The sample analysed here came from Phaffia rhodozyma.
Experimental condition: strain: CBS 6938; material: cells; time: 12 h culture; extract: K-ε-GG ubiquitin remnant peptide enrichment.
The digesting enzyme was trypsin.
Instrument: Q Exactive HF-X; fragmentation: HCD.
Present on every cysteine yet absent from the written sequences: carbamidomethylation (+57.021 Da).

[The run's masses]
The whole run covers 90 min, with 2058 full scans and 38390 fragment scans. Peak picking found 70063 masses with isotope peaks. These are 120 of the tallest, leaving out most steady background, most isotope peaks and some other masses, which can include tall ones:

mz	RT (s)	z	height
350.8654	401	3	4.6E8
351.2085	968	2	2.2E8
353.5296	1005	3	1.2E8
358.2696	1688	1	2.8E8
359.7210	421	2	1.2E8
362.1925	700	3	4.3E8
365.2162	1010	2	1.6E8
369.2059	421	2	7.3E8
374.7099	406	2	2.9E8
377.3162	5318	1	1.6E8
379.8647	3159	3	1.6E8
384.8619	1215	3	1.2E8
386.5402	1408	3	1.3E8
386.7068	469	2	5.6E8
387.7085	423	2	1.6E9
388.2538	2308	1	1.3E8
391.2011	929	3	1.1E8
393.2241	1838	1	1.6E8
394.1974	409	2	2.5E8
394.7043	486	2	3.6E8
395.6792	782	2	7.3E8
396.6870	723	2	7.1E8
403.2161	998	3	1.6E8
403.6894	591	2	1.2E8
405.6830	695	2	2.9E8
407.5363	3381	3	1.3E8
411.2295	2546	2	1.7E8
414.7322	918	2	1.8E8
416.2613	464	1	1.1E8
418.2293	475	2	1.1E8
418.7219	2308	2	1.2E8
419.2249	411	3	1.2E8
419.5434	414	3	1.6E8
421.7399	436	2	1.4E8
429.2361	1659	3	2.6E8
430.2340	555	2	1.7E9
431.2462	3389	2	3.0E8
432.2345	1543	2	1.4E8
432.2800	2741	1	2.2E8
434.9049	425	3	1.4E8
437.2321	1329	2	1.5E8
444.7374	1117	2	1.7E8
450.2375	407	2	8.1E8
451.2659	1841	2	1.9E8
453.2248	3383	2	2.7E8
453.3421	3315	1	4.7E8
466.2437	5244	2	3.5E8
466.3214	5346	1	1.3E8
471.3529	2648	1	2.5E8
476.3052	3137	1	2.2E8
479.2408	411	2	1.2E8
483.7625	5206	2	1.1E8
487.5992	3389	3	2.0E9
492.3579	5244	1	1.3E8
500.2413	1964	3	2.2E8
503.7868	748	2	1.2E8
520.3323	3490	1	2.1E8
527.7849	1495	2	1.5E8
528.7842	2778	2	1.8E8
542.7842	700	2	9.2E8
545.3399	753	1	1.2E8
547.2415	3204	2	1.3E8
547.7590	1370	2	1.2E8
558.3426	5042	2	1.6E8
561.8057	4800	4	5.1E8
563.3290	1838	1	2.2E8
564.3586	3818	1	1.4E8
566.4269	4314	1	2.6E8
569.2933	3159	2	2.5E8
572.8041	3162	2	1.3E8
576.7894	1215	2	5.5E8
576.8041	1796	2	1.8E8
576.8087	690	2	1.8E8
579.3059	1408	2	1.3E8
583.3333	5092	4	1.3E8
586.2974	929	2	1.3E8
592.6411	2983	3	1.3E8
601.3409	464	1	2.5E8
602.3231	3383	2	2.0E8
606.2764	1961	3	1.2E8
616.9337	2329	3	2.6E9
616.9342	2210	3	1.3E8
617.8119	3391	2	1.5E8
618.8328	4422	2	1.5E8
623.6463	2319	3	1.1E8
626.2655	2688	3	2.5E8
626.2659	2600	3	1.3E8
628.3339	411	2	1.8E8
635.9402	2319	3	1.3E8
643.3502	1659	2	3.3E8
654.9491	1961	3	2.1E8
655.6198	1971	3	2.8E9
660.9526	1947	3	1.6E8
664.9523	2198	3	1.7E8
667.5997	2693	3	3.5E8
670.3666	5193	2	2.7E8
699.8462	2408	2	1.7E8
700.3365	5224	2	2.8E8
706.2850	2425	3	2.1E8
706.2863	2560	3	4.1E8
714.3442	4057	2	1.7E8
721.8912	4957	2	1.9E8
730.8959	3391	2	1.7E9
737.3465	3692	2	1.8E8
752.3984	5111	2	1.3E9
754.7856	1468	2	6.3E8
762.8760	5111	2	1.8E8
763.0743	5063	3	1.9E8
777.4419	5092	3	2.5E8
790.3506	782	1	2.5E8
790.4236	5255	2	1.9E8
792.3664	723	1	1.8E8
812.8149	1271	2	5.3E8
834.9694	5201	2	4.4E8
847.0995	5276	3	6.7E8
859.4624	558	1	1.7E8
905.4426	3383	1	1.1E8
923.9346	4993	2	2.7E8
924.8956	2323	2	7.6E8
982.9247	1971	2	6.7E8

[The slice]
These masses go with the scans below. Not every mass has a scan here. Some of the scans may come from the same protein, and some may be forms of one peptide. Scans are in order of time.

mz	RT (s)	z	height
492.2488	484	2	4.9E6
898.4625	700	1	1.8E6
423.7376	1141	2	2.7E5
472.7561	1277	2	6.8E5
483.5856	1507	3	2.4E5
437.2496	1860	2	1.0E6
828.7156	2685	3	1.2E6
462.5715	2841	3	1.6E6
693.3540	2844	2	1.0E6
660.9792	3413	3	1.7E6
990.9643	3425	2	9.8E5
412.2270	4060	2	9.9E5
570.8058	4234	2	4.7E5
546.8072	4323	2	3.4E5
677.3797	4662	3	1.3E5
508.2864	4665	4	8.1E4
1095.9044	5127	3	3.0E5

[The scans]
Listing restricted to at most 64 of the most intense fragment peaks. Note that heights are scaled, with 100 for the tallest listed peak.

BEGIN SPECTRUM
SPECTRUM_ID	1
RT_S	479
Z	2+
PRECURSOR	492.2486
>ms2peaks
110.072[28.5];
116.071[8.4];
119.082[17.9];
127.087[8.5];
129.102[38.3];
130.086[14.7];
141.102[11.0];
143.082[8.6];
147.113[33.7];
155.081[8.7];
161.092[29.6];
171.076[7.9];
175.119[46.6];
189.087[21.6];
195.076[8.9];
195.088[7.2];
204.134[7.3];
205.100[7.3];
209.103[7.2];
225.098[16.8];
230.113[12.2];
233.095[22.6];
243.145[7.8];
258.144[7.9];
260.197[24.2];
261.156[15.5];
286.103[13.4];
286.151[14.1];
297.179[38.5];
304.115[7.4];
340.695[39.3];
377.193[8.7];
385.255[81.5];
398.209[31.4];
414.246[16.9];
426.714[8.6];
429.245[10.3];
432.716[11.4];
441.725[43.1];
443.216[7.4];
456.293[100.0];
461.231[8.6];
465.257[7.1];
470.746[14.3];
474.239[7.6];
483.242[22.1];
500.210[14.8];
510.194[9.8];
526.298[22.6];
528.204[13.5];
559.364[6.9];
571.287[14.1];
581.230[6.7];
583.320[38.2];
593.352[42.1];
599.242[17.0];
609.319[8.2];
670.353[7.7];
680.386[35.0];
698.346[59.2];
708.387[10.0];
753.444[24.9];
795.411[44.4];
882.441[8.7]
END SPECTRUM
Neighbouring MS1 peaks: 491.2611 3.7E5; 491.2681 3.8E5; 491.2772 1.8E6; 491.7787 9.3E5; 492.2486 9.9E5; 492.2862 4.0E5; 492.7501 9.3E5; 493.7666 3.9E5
Rank 1: TSDSHAPIR (very high)
Protein: Putative zinc transporter (A0A0F7SFV8, Phaffia rhodozyma)
Identified fragments:
mz,ion
175.119,y1+
385.255,y3+
456.293,y4+
593.352,y5+
297.179,y5++
680.386,y6+
340.695,y6++
795.411,y7+
398.209,y7++
882.441,y8+
441.725,y8++
189.087,b2+
304.115,b3+
528.204,b5+
599.242,b6+
432.716,y8-H2O++
171.076,b2-H2O+
286.103,b3-H2O+
510.194,b5-H2O+
581.230,b6-H2O+
161.092,a2+
500.210,a5+
483.242,p-H2O++
209.103,HA internal
225.098,SH internal
110.072,imm. H

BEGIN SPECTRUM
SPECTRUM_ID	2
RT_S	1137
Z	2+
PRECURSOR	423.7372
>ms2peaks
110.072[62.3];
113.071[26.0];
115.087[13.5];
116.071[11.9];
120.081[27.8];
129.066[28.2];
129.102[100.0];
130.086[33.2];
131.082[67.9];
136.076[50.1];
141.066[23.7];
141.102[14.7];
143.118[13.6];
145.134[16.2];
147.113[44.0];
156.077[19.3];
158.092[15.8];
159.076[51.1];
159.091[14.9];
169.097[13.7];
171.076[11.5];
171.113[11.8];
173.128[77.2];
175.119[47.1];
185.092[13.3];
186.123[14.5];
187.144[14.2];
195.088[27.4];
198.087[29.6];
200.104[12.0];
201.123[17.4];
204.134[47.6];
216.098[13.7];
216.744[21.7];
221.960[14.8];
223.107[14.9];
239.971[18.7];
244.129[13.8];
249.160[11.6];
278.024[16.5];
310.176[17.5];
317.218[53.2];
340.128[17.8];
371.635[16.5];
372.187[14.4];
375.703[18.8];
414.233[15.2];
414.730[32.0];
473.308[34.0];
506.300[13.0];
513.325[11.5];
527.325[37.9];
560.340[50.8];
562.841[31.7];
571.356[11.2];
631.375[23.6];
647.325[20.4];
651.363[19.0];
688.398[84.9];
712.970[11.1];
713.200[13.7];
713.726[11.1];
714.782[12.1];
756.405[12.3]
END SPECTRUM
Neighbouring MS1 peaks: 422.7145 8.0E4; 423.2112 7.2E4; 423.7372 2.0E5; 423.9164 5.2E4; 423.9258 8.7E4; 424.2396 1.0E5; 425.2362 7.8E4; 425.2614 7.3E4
Rank 1: GTGASGVLGK (very high)
Protein: U4 u6 small nuclear ribonucleoprotein prp31 (A0A0F7SH78, Phaffia rhodozyma)
Identified fragments:
mz,ion
147.113,y1+
204.134,y2+
317.218,y3+
473.308,y5+
560.340,y6+
631.375,y7+
688.398,y8+
159.076,b2+
216.098,b3+
129.102,y1-H2O+
130.086,y1-NH3+
186.123,y2-H2O+
141.066,b2-H2O+
198.087,b3-H2O+
131.082,a2+
414.730,p-H2O++
244.129,SGV internal

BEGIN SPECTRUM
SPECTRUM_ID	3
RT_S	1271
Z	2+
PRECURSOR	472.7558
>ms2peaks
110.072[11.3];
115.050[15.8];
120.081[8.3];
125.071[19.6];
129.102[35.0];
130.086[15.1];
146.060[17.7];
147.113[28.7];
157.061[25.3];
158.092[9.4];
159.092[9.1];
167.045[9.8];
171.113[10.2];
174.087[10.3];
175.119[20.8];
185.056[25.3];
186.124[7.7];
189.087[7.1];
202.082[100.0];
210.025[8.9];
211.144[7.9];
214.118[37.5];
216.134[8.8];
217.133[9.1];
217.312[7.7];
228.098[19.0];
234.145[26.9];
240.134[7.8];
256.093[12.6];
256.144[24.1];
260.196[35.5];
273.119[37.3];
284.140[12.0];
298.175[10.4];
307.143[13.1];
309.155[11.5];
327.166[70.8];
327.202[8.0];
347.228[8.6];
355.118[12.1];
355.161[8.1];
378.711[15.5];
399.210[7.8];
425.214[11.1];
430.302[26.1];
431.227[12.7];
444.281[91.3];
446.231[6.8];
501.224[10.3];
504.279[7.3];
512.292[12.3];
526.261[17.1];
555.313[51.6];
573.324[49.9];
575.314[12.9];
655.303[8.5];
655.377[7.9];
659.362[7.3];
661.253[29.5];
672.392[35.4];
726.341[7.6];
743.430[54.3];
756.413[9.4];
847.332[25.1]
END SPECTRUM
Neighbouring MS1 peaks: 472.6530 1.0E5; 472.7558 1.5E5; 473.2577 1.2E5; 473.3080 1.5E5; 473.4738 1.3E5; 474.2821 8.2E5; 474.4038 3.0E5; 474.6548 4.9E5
Rank 1: SNAVEPLSK (very high)
Protein: V-type proton ATPase subunit (A0A0F7SYP6, Phaffia rhodozyma)
Identified fragments:
mz,ion
147.113,y1+
234.145,y2+
347.228,y3+
444.281,y4+
573.324,y5+
672.392,y6+
743.430,y7+
202.082,b2+
273.119,b3+
129.102,y1-H2O+
130.086,y1-NH3+
216.134,y2-H2O+
555.313,y5-H2O+
185.056,b2-NH3+
256.093,b3-NH3+
355.161,b4-NH3+
174.087,a2+
171.113,AV internal
211.144,PL internal
298.175,PLS internal

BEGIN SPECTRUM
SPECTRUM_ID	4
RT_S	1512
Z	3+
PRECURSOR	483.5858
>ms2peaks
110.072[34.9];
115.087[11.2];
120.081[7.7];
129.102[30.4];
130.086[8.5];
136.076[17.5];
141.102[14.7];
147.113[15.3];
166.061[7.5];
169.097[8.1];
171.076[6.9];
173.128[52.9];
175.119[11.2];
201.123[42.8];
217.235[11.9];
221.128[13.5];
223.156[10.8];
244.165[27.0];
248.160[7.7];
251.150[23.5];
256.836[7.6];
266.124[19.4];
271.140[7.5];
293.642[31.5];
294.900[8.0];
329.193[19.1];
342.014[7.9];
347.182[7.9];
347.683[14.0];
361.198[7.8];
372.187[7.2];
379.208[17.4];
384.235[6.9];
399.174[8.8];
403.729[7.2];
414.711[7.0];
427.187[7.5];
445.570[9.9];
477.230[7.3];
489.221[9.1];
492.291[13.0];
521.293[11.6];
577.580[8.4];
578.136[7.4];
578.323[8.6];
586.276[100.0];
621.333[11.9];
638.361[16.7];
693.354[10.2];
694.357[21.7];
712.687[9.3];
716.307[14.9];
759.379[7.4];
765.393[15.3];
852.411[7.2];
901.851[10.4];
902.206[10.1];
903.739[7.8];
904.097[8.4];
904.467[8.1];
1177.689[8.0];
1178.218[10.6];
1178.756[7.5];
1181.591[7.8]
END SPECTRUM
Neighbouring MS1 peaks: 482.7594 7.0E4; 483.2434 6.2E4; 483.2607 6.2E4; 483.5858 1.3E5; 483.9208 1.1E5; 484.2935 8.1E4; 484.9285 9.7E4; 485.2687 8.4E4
Rank 1: HQILEK[GG]PCGPR (very high)
Protein: Two-component sensor molecule (A0A0F7SLG5, Phaffia rhodozyma)
Identified fragments:
mz,ion
175.119,y1+
329.193,y3+
489.221,y4+
586.276,y5+
293.642,y5++
414.711,y6++
266.124,b2+
379.208,b3+
492.291,b4+
621.333,b5+
361.198,b3-H2O+
110.072,imm. H

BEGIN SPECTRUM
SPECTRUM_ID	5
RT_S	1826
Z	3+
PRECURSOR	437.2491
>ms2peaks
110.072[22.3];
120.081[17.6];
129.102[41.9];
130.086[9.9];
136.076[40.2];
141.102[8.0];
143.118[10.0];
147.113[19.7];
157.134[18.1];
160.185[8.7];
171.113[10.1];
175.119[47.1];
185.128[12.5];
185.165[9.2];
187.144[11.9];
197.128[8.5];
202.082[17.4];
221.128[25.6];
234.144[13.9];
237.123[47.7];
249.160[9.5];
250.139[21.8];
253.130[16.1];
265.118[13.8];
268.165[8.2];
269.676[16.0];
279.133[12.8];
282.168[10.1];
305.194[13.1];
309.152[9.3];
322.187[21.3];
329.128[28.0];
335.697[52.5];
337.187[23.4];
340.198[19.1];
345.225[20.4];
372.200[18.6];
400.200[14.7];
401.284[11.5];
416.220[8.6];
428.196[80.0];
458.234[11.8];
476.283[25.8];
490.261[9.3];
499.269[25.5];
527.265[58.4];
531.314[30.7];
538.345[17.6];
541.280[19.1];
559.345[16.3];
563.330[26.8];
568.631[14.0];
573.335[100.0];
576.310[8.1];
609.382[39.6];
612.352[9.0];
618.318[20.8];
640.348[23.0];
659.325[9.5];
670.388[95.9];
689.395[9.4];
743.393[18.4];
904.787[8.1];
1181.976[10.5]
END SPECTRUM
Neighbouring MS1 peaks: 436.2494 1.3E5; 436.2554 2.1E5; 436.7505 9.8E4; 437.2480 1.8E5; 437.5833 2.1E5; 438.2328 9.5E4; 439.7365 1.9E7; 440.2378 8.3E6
Rank 1: VPACVLPPK[GG]SK (very high)
Protein: Two-component sensor molecule (A0A0F7SLG5, Phaffia rhodozyma)
Identified fragments:
mz,ion
147.113,y1+
234.144,y2+
476.283,y3+
573.335,y4+
670.388,y5+
335.697,y5++
197.128,b2+
268.165,b3+
428.196,b4+
527.265,b5+
640.348,b6+
129.102,y1-H2O+
130.086,y1-NH3+
400.200,a4+
499.269,a5+
612.352,a6+
329.128,PAC internal
541.280,PACVL internal

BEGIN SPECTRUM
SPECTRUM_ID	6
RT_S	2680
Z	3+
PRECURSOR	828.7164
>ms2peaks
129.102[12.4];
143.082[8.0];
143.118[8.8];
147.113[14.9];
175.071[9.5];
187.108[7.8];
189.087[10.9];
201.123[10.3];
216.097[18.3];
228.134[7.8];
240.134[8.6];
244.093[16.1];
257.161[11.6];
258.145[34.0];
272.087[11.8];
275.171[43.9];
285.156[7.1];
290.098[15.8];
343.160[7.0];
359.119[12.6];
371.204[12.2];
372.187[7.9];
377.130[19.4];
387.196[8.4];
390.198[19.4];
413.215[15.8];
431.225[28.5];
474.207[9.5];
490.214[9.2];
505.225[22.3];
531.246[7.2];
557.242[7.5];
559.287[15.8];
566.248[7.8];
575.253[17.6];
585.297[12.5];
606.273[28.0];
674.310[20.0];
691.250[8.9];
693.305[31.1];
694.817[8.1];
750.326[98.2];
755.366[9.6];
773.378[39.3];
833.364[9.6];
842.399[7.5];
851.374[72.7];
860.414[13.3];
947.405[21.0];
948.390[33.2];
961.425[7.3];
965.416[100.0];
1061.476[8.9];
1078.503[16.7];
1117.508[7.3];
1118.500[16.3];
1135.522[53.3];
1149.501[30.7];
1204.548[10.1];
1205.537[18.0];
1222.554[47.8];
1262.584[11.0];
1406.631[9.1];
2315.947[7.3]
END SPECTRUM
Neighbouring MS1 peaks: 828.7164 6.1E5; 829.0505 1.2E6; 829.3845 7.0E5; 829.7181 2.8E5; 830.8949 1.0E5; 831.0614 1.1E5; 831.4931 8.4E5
Rank 1: STK[GG]GADVSSSDLSGLNTGSTDDQK (very high)
Protein: Two-component sensor molecule (A0A0F7SLG5, Phaffia rhodozyma)
Identified fragments:
mz,ion
147.113,y1+
275.171,y2+
390.198,y3+
505.225,y4+
606.273,y5+
693.305,y6+
750.326,y7+
851.374,y8+
965.416,y9+
1078.503,y10+
1135.522,y11+
1222.554,y12+
189.087,b2+
431.225,b3+
559.287,b5+
674.310,b6+
773.378,b7+
387.196,b7++
860.414,b8+
1149.501,b11+
575.253,b11++
1262.584,b12+
1406.631,b14+
129.102,y1-H2O+
257.161,y2-H2O+
258.145,y2-NH3+
372.187,y3-H2O+
833.364,y8-H2O+
947.405,y9-H2O+
948.390,y9-NH3+
474.207,y9-H2O++
1061.476,y10-NH3+
531.246,y10-NH3++
1117.508,y11-H2O+
1118.500,y11-NH3+
1204.548,y12-H2O+
1205.537,y12-NH3+
413.215,b3-H2O+
755.366,b7-H2O+
842.399,b8-H2O+
566.248,b11-H2O++
694.817,b14-H2O++
175.071,SS internal
187.108,VS internal
201.123,LS internal
216.097,NT internal
228.134,LN internal
244.093,DQ internal
272.087,SSD-H2O internal
285.156,GLN internal
290.098,SSD internal
343.160,GADV internal
359.119,DDQ internal
371.204,K[GG]GA internal
377.130,SSSD internal

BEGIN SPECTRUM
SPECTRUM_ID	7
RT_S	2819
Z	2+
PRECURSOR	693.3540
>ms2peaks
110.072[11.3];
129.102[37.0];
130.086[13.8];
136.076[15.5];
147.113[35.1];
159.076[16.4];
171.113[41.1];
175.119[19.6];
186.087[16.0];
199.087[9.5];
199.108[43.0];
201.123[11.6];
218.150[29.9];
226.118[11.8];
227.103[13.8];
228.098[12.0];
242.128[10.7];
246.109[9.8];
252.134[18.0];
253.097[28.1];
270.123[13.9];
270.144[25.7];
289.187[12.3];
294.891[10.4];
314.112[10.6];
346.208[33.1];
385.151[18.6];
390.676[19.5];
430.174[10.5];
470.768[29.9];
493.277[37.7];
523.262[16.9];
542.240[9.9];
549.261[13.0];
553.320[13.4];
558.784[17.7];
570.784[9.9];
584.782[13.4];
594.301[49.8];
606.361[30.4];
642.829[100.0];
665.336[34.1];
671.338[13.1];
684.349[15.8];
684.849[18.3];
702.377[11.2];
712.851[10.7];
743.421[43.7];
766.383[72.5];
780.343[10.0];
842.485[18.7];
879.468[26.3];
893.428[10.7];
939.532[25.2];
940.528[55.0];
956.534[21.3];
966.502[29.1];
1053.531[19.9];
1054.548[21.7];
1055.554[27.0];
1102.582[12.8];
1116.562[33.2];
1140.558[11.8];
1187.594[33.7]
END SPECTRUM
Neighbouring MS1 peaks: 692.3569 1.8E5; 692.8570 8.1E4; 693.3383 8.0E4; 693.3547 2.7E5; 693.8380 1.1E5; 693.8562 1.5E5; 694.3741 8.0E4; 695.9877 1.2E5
Rank 1: TPACNVHLFGAAK (very high)
Protein: U4 u6 small nuclear ribonucleoprotein prp31 (A0A0F7SH78, Phaffia rhodozyma)
Identified fragments:
mz,ion
147.113,y1+
218.150,y2+
289.187,y3+
346.208,y4+
493.277,y5+
606.361,y6+
743.421,y7+
842.485,y8+
956.534,y9+
1116.562,y10+
558.784,y10++
1187.594,y11+
594.301,y11++
642.829,y12++
199.108,b2+
270.144,b3+
430.174,b4+
780.343,b7+
390.676,b7++
893.428,b8+
549.261,b10++
584.782,b11++
129.102,y1-H2O+
130.086,y1-NH3+
201.123,y2-NH3+
252.134,b3-H2O+
171.113,a2+
684.349,p-H2O++
542.240,PACNV internal
110.072,imm. H
684.849,p-H2O++ isotope
Likely also present: TGSSSSLTAASFGGR (2+, m/z 693.34): b2+ 159.076, y1+ 175.119, b3+ 246.109, y5+ 523.262, y7+ 665.336, y8+ 766.383, y9+ 879.468, y10+ 966.502, y11+ 1053.531, y12+ 1140.558

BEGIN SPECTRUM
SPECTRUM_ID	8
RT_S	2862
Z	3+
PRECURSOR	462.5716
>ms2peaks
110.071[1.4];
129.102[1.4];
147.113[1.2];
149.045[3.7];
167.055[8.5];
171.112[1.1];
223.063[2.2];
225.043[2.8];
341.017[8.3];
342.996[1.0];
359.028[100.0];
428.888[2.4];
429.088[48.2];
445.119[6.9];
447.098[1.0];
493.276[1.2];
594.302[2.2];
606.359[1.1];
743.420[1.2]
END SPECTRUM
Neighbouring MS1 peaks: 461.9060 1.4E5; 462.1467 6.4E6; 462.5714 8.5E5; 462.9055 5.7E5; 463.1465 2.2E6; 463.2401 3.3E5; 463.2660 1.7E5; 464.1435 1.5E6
Same neutral mass as scan 7, at another charge. Recurring here: scan 7's y1+, y5+, y6+, y7+ and y11++.
Rank 1: TPACNVHLFGAAK (high)
Protein: U4 u6 small nuclear ribonucleoprotein prp31 (A0A0F7SH78, Phaffia rhodozyma)
Identified fragments:
mz,ion
147.113,y1+
493.276,y5+
606.359,y6+
743.420,y7+
594.302,y11++
428.888,y12+++
129.102,y1-H2O+
171.112,a2+
110.071,imm. H

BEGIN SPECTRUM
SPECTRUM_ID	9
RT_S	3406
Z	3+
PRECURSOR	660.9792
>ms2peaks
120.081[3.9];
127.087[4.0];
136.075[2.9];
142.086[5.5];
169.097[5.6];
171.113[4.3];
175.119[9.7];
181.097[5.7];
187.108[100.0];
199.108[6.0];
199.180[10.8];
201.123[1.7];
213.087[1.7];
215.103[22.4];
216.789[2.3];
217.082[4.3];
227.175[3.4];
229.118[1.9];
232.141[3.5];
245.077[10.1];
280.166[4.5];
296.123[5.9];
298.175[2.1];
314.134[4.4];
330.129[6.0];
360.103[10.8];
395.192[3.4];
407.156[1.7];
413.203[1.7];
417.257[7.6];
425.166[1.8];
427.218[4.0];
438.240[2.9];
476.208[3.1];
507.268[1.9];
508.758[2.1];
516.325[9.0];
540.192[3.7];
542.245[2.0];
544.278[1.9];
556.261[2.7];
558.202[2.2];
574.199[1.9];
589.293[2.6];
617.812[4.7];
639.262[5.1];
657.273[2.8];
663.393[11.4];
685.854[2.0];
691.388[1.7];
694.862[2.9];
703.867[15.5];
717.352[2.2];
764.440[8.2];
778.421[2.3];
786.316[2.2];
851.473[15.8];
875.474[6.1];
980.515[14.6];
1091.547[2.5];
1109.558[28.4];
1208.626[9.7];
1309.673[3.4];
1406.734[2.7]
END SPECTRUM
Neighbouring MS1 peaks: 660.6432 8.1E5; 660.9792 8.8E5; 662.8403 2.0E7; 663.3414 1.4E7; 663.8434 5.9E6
Rank 1: DVDEDPTVEESTFVK[GG]R as its M+1 isotope (very high)
Protein: Two-component sensor molecule (A0A0F7SLG5, Phaffia rhodozyma)
Identified fragments:
mz,ion
175.119,y1+
417.257,y2+
516.325,y3+
663.393,y4+
764.440,y5+
851.473,y6+
980.515,y7+
1109.558,y8+
1208.626,y9+
1309.673,y10+
1406.734,y11+
703.867,y11++
215.103,b2+
330.129,b3+
574.199,b5+
1091.547,y8-H2O+
694.862,y11-H2O++
187.108,a2+
171.113,PT-CO internal
181.097,PT-H2O internal
199.108,PT internal
201.123,TV internal
213.087,DP internal
217.082,ES internal
229.118,VE internal
245.077,DE internal
280.166,PTV-H2O internal
296.123,DPT-H2O internal
298.175,PTV internal
314.134,DPT internal
360.103,DED internal
413.203,DPTV internal
427.218,PTVE internal
556.261,PTVEE internal
120.081,imm. F

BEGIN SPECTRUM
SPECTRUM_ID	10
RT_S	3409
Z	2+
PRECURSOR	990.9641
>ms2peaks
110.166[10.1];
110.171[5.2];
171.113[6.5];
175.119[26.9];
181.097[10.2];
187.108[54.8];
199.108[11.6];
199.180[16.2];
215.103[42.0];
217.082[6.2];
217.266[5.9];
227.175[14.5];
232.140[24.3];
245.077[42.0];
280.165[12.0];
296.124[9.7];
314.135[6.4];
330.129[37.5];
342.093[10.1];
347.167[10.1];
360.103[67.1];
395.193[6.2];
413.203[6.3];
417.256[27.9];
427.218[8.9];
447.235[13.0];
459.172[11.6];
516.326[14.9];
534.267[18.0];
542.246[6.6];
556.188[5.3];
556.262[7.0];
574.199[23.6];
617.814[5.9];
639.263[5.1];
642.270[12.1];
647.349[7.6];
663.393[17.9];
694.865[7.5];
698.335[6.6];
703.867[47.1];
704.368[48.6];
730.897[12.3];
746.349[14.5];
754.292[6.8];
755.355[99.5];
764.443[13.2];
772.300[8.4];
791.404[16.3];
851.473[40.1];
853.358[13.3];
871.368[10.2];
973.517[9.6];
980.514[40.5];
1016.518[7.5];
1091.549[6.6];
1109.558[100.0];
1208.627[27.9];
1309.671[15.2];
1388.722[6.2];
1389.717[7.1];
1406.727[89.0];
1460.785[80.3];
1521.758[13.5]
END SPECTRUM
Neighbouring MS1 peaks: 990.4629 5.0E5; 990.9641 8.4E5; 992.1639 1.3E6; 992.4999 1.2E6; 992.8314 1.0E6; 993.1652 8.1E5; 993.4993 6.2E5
Rank 1: DVDEDPTVEESTFVK[GG]R as its M+1 isotope (very high)
Protein: Two-component sensor molecule (A0A0F7SLG5, Phaffia rhodozyma)
Identified fragments:
mz,ion
175.119,y1+
417.256,y2+
516.326,y3+
663.393,y4+
764.443,y5+
851.473,y6+
980.514,y7+
1109.558,y8+
1208.627,y9+
1309.671,y10+
1406.727,y11+
703.867,y11++
1521.758,y12+
215.103,b2+
330.129,b3+
459.172,b4+
574.199,b5+
772.300,b7+
871.368,b8+
1091.549,y8-H2O+
1388.722,y11-H2O+
694.865,y11-H2O++
556.188,b5-H2O+
754.292,b7-H2O+
853.358,b8-H2O+
187.108,a2+
171.113,PT-CO internal
181.097,PT-H2O internal
199.108,PT internal
217.082,ES internal
245.077,DE internal
296.124,DPT-H2O internal
314.135,DPT internal
342.093,DED-H2O internal
360.103,DED internal
413.203,DPTV internal
427.218,PTVE internal
556.262,PTVEE internal
704.368,y11++ isotope
1389.717,y11-H2O+ isotope

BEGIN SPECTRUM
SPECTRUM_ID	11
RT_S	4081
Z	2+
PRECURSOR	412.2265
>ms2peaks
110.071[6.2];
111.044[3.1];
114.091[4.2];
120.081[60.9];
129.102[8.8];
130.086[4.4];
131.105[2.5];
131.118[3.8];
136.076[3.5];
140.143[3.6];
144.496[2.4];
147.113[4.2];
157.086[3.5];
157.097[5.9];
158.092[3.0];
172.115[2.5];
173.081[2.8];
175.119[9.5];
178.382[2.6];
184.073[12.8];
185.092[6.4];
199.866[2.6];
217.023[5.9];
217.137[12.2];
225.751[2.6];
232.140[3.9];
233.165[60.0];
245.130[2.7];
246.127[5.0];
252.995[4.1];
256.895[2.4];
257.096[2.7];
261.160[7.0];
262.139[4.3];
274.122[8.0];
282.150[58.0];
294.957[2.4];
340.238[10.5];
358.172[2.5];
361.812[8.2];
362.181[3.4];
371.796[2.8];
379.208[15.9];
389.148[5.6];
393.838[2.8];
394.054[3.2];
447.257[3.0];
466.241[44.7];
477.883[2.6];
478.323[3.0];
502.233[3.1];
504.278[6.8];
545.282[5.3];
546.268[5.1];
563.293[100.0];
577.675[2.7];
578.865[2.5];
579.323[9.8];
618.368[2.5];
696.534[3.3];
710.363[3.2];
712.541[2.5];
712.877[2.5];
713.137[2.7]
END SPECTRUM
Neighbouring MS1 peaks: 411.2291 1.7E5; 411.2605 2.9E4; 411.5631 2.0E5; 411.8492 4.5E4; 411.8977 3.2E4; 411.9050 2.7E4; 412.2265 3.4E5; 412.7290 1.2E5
Rank 1: LFPSFGR (very high)
Protein: V-type proton ATPase subunit (A0A0F7SYP6, Phaffia rhodozyma)
Identified fragments:
mz,ion
175.119,y1+
232.140,y2+
379.208,y3+
466.241,y4+
563.293,y5+
282.150,y5++
710.363,y6+
261.160,b2+
158.092,y1-NH3+
362.181,y3-NH3+
545.282,y5-H2O+
546.268,y5-NH3+
233.165,a2+
157.097,PS-CO internal
185.092,PS internal
245.130,FP internal
120.081,imm. F

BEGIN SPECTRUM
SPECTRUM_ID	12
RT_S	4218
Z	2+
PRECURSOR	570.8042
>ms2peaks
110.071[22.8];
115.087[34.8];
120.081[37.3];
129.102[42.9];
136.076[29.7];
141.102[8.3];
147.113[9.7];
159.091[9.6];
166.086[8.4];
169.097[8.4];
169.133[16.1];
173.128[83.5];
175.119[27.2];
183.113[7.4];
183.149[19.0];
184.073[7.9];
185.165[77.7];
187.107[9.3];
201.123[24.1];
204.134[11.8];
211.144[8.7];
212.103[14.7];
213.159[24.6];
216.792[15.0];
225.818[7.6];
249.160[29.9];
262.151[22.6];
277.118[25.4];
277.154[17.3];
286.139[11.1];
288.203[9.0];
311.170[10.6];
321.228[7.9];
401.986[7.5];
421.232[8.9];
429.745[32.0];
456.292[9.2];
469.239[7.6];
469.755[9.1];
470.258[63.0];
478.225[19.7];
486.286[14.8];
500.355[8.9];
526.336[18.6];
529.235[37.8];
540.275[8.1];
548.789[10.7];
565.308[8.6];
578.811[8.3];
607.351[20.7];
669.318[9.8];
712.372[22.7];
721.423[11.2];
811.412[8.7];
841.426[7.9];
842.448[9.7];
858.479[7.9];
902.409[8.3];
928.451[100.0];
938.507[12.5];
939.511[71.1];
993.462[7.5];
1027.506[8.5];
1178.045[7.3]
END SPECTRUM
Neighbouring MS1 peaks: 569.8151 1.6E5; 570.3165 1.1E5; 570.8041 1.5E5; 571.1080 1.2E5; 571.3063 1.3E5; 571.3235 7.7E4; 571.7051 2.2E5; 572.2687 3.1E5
Rank 1: LVSEFNYIR (very high)
Protein: V-type proton ATPase subunit (A0A0F7SYP6, Phaffia rhodozyma)
Identified fragments:
mz,ion
175.119,y1+
288.203,y2+
565.308,y4+
712.372,y5+
841.426,y6+
928.451,y7+
213.159,b2+
185.165,a2+
120.081,imm. F
136.076,imm. Y

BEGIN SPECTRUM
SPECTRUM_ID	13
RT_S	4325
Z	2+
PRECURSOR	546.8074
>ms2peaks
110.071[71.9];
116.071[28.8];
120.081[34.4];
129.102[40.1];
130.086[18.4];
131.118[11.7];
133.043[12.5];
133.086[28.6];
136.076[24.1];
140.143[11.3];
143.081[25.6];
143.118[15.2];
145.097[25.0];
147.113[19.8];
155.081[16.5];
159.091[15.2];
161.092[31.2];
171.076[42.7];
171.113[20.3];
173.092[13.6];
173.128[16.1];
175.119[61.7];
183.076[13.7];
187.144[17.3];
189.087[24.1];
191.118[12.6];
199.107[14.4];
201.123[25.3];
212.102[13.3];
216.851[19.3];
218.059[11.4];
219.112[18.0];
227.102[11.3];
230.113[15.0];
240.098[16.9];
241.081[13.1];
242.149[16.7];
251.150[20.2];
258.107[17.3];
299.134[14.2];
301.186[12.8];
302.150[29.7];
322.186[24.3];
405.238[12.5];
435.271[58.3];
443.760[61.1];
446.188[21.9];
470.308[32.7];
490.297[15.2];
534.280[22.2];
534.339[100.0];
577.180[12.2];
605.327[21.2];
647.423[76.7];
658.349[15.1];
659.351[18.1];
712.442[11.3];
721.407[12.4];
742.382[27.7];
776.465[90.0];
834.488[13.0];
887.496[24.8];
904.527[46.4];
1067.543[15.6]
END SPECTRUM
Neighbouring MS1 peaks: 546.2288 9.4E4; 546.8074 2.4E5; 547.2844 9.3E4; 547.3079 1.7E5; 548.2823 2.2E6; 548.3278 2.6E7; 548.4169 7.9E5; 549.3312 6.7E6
Rank 1: HLVHDVLMK as its M+1 isotope (very low); alternatively LGGLETSLFR (very low)
Identified fragments under the best match:
mz,ion
147.113,y1+
490.297,y4+
605.327,y5+
742.382,y6+
251.150,b2+
129.102,y1-H2O+
130.086,y1-NH3+
110.071,imm. H

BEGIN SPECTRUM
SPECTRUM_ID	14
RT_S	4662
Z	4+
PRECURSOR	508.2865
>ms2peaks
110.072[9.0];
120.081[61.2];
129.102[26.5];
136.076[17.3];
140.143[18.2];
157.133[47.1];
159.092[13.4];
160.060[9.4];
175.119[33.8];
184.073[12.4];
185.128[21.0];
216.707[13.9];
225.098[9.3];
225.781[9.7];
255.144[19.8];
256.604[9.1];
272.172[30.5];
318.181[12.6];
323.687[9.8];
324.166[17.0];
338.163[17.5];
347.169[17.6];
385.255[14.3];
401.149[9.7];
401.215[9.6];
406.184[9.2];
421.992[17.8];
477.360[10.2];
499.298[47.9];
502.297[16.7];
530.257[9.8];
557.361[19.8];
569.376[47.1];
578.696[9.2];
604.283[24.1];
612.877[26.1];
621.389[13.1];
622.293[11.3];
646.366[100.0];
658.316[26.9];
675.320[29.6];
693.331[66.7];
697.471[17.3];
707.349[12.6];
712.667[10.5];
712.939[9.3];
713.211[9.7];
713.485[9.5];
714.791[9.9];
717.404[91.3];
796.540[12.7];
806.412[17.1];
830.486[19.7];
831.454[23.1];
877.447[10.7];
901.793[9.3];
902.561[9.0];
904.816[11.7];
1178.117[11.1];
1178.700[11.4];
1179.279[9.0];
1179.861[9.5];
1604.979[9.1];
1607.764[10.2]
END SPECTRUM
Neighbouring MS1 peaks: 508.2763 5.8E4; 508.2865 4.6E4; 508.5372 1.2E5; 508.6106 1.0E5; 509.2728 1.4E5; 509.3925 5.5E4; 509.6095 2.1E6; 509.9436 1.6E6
Rank 1: K[GG]ASEAGMQGFLVKPIALR (very high)
Protein: Two-component sensor molecule (A0A0F7SLG5, Phaffia rhodozyma)
Identified fragments:
mz,ion
175.119,y1+
569.376,y5+
697.471,y6+
796.540,y7+
557.361,y10++
621.389,y11++
401.215,b3+
530.257,b4+
658.316,b6+
612.877,y11-NH3++
318.181,GFL internal
120.081,imm. F
Likely also present: SHGGPVSALAFNIPR (3+, m/z 508.28): b2+ 225.098, y2+ 272.172, y3+ 385.255, y4+ 499.298, b7+ 622.293, y5+ 646.366, b8+ 693.331, y6+ 717.404, b9+ 806.412, y7+ 830.486, b10+ 877.447

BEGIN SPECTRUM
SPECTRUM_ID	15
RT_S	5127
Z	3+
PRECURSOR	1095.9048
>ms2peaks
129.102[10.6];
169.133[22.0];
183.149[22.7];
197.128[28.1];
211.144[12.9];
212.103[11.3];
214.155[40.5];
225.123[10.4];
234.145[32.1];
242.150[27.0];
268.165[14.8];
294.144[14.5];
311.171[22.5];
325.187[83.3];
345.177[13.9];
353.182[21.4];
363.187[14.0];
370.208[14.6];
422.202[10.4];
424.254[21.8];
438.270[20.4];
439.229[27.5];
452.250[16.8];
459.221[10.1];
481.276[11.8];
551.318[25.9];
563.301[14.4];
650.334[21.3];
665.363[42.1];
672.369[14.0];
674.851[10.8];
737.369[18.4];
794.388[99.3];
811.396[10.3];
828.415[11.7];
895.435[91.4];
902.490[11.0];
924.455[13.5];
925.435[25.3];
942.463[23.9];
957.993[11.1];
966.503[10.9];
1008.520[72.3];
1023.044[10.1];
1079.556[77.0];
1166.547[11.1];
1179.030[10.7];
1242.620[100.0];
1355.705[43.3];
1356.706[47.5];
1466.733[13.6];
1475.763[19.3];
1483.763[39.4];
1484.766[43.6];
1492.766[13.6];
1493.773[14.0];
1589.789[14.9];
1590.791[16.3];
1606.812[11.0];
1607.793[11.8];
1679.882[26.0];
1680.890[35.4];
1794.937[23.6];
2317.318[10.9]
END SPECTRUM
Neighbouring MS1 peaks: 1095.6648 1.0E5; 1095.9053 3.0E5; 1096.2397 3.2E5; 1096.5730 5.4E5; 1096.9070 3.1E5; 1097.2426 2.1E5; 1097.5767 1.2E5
Rank 1: QLQSK[GG]ENPSGPIVNPVQIYALTGSSSLESK (very high)
Protein: Two-component sensor molecule (A0A0F7SLG5, Phaffia rhodozyma)
Identified fragments:
mz,ion
234.145,y2+
363.187,y3+
563.301,y5+
650.334,y6+
737.369,y7+
794.388,y8+
895.435,y9+
1008.520,y10+
1079.556,y11+
1242.620,y12+
1355.705,y13+
1483.763,y14+
1679.882,y16+
242.150,b2+
370.208,b3+
828.415,b6+
942.463,b7+
1492.766,b13+
1606.812,b14+
129.102,y1-H2O+
345.177,y3-H2O+
1466.733,y14-NH3+
225.123,b2-NH3+
353.182,b3-NH3+
439.229,b4-H2O+
811.396,b6-NH3+
924.455,b7-H2O+
925.435,b7-NH3+
1166.547,b10-NH3+
1589.789,b14-NH3+
214.155,a2+
169.133,PV-CO internal
183.149,PI-CO internal
197.128,PV internal
211.144,PI internal
212.103,NP internal
268.165,GPI internal
311.171,VNP internal
325.187,PVQ internal
424.254,PIVN internal
438.270,PVQI internal
452.250,PSGPI internal
459.221,SK[GG]E internal
551.318,PSGPIV internal
672.369,PVQIYA internal
1356.706,y13+ isotope
1484.766,y14+ isotope
1493.773,b13+ isotope
1590.791,b14-NH3+ isotope
1680.890,y16+ isotope

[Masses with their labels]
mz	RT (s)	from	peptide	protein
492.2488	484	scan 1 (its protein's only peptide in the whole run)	TSDSHAPIR	Putative zinc transporter (A0A0F7SFV8) (rests on one peptide)
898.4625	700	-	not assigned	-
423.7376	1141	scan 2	GTGASGVLGK	U4 u6 small nuclear ribonucleoprotein prp31 (A0A0F7SH78)
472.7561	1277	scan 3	SNAVEPLSK	V-type proton ATPase subunit (A0A0F7SYP6)
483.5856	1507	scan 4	HQILEK[GG]PCGPR	Two-component sensor molecule (A0A0F7SLG5)
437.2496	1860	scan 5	VPACVLPPK[GG]SK	Two-component sensor molecule (A0A0F7SLG5)
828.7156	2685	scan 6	STK[GG]GADVSSSDLSGLNTGSTDDQK	Two-component sensor molecule (A0A0F7SLG5)
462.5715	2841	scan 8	TPACNVHLFGAAK	U4 u6 small nuclear ribonucleoprotein prp31 (A0A0F7SH78)
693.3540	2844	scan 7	TPACNVHLFGAAK	U4 u6 small nuclear ribonucleoprotein prp31 (A0A0F7SH78)
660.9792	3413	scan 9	DVDEDPTVEESTFVK[GG]R as its M+1 isotope	Two-component sensor molecule (A0A0F7SLG5)
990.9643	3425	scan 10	DVDEDPTVEESTFVK[GG]R as its M+1 isotope	Two-component sensor molecule (A0A0F7SLG5)
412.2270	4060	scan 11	LFPSFGR	V-type proton ATPase subunit (A0A0F7SYP6)
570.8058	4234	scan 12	LVSEFNYIR	V-type proton ATPase subunit (A0A0F7SYP6)
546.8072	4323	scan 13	HLVHDVLMK as its M+1 isotope (only a guess)	-
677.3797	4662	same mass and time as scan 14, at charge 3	K[GG]ASEAGMQGFLVKPIALR	Two-component sensor molecule (A0A0F7SLG5)
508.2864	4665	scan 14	K[GG]ASEAGMQGFLVKPIALR	Two-component sensor molecule (A0A0F7SLG5)
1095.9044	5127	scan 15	QLQSK[GG]ENPSGPIVNPVQIYALTGSSSLESK	Two-component sensor molecule (A0A0F7SLG5)

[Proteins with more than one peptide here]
- Scans 2, 7 and 8: 2 peptides of U4 u6 small nuclear ribonucleoprotein prp31 (A0A0F7SH78, Phaffia rhodozyma). These scans cover residues 310-322 and 556-565 of its 565 residues.
- Scans 3, 11 and 12: 3 peptides of V-type proton ATPase subunit (A0A0F7SYP6, Phaffia rhodozyma). These scans cover residues 75-92 and 237-243 of its 354 residues.
- Scans 4, 5, 6, 9, 10, 14 and 15: 6 peptides of Two-component sensor molecule (A0A0F7SLG5, Phaffia rhodozyma). These scans cover residues 115-138, 155-165, 185-200, 949-959, 1071-1100 and 1102-1119 of its 1132 residues.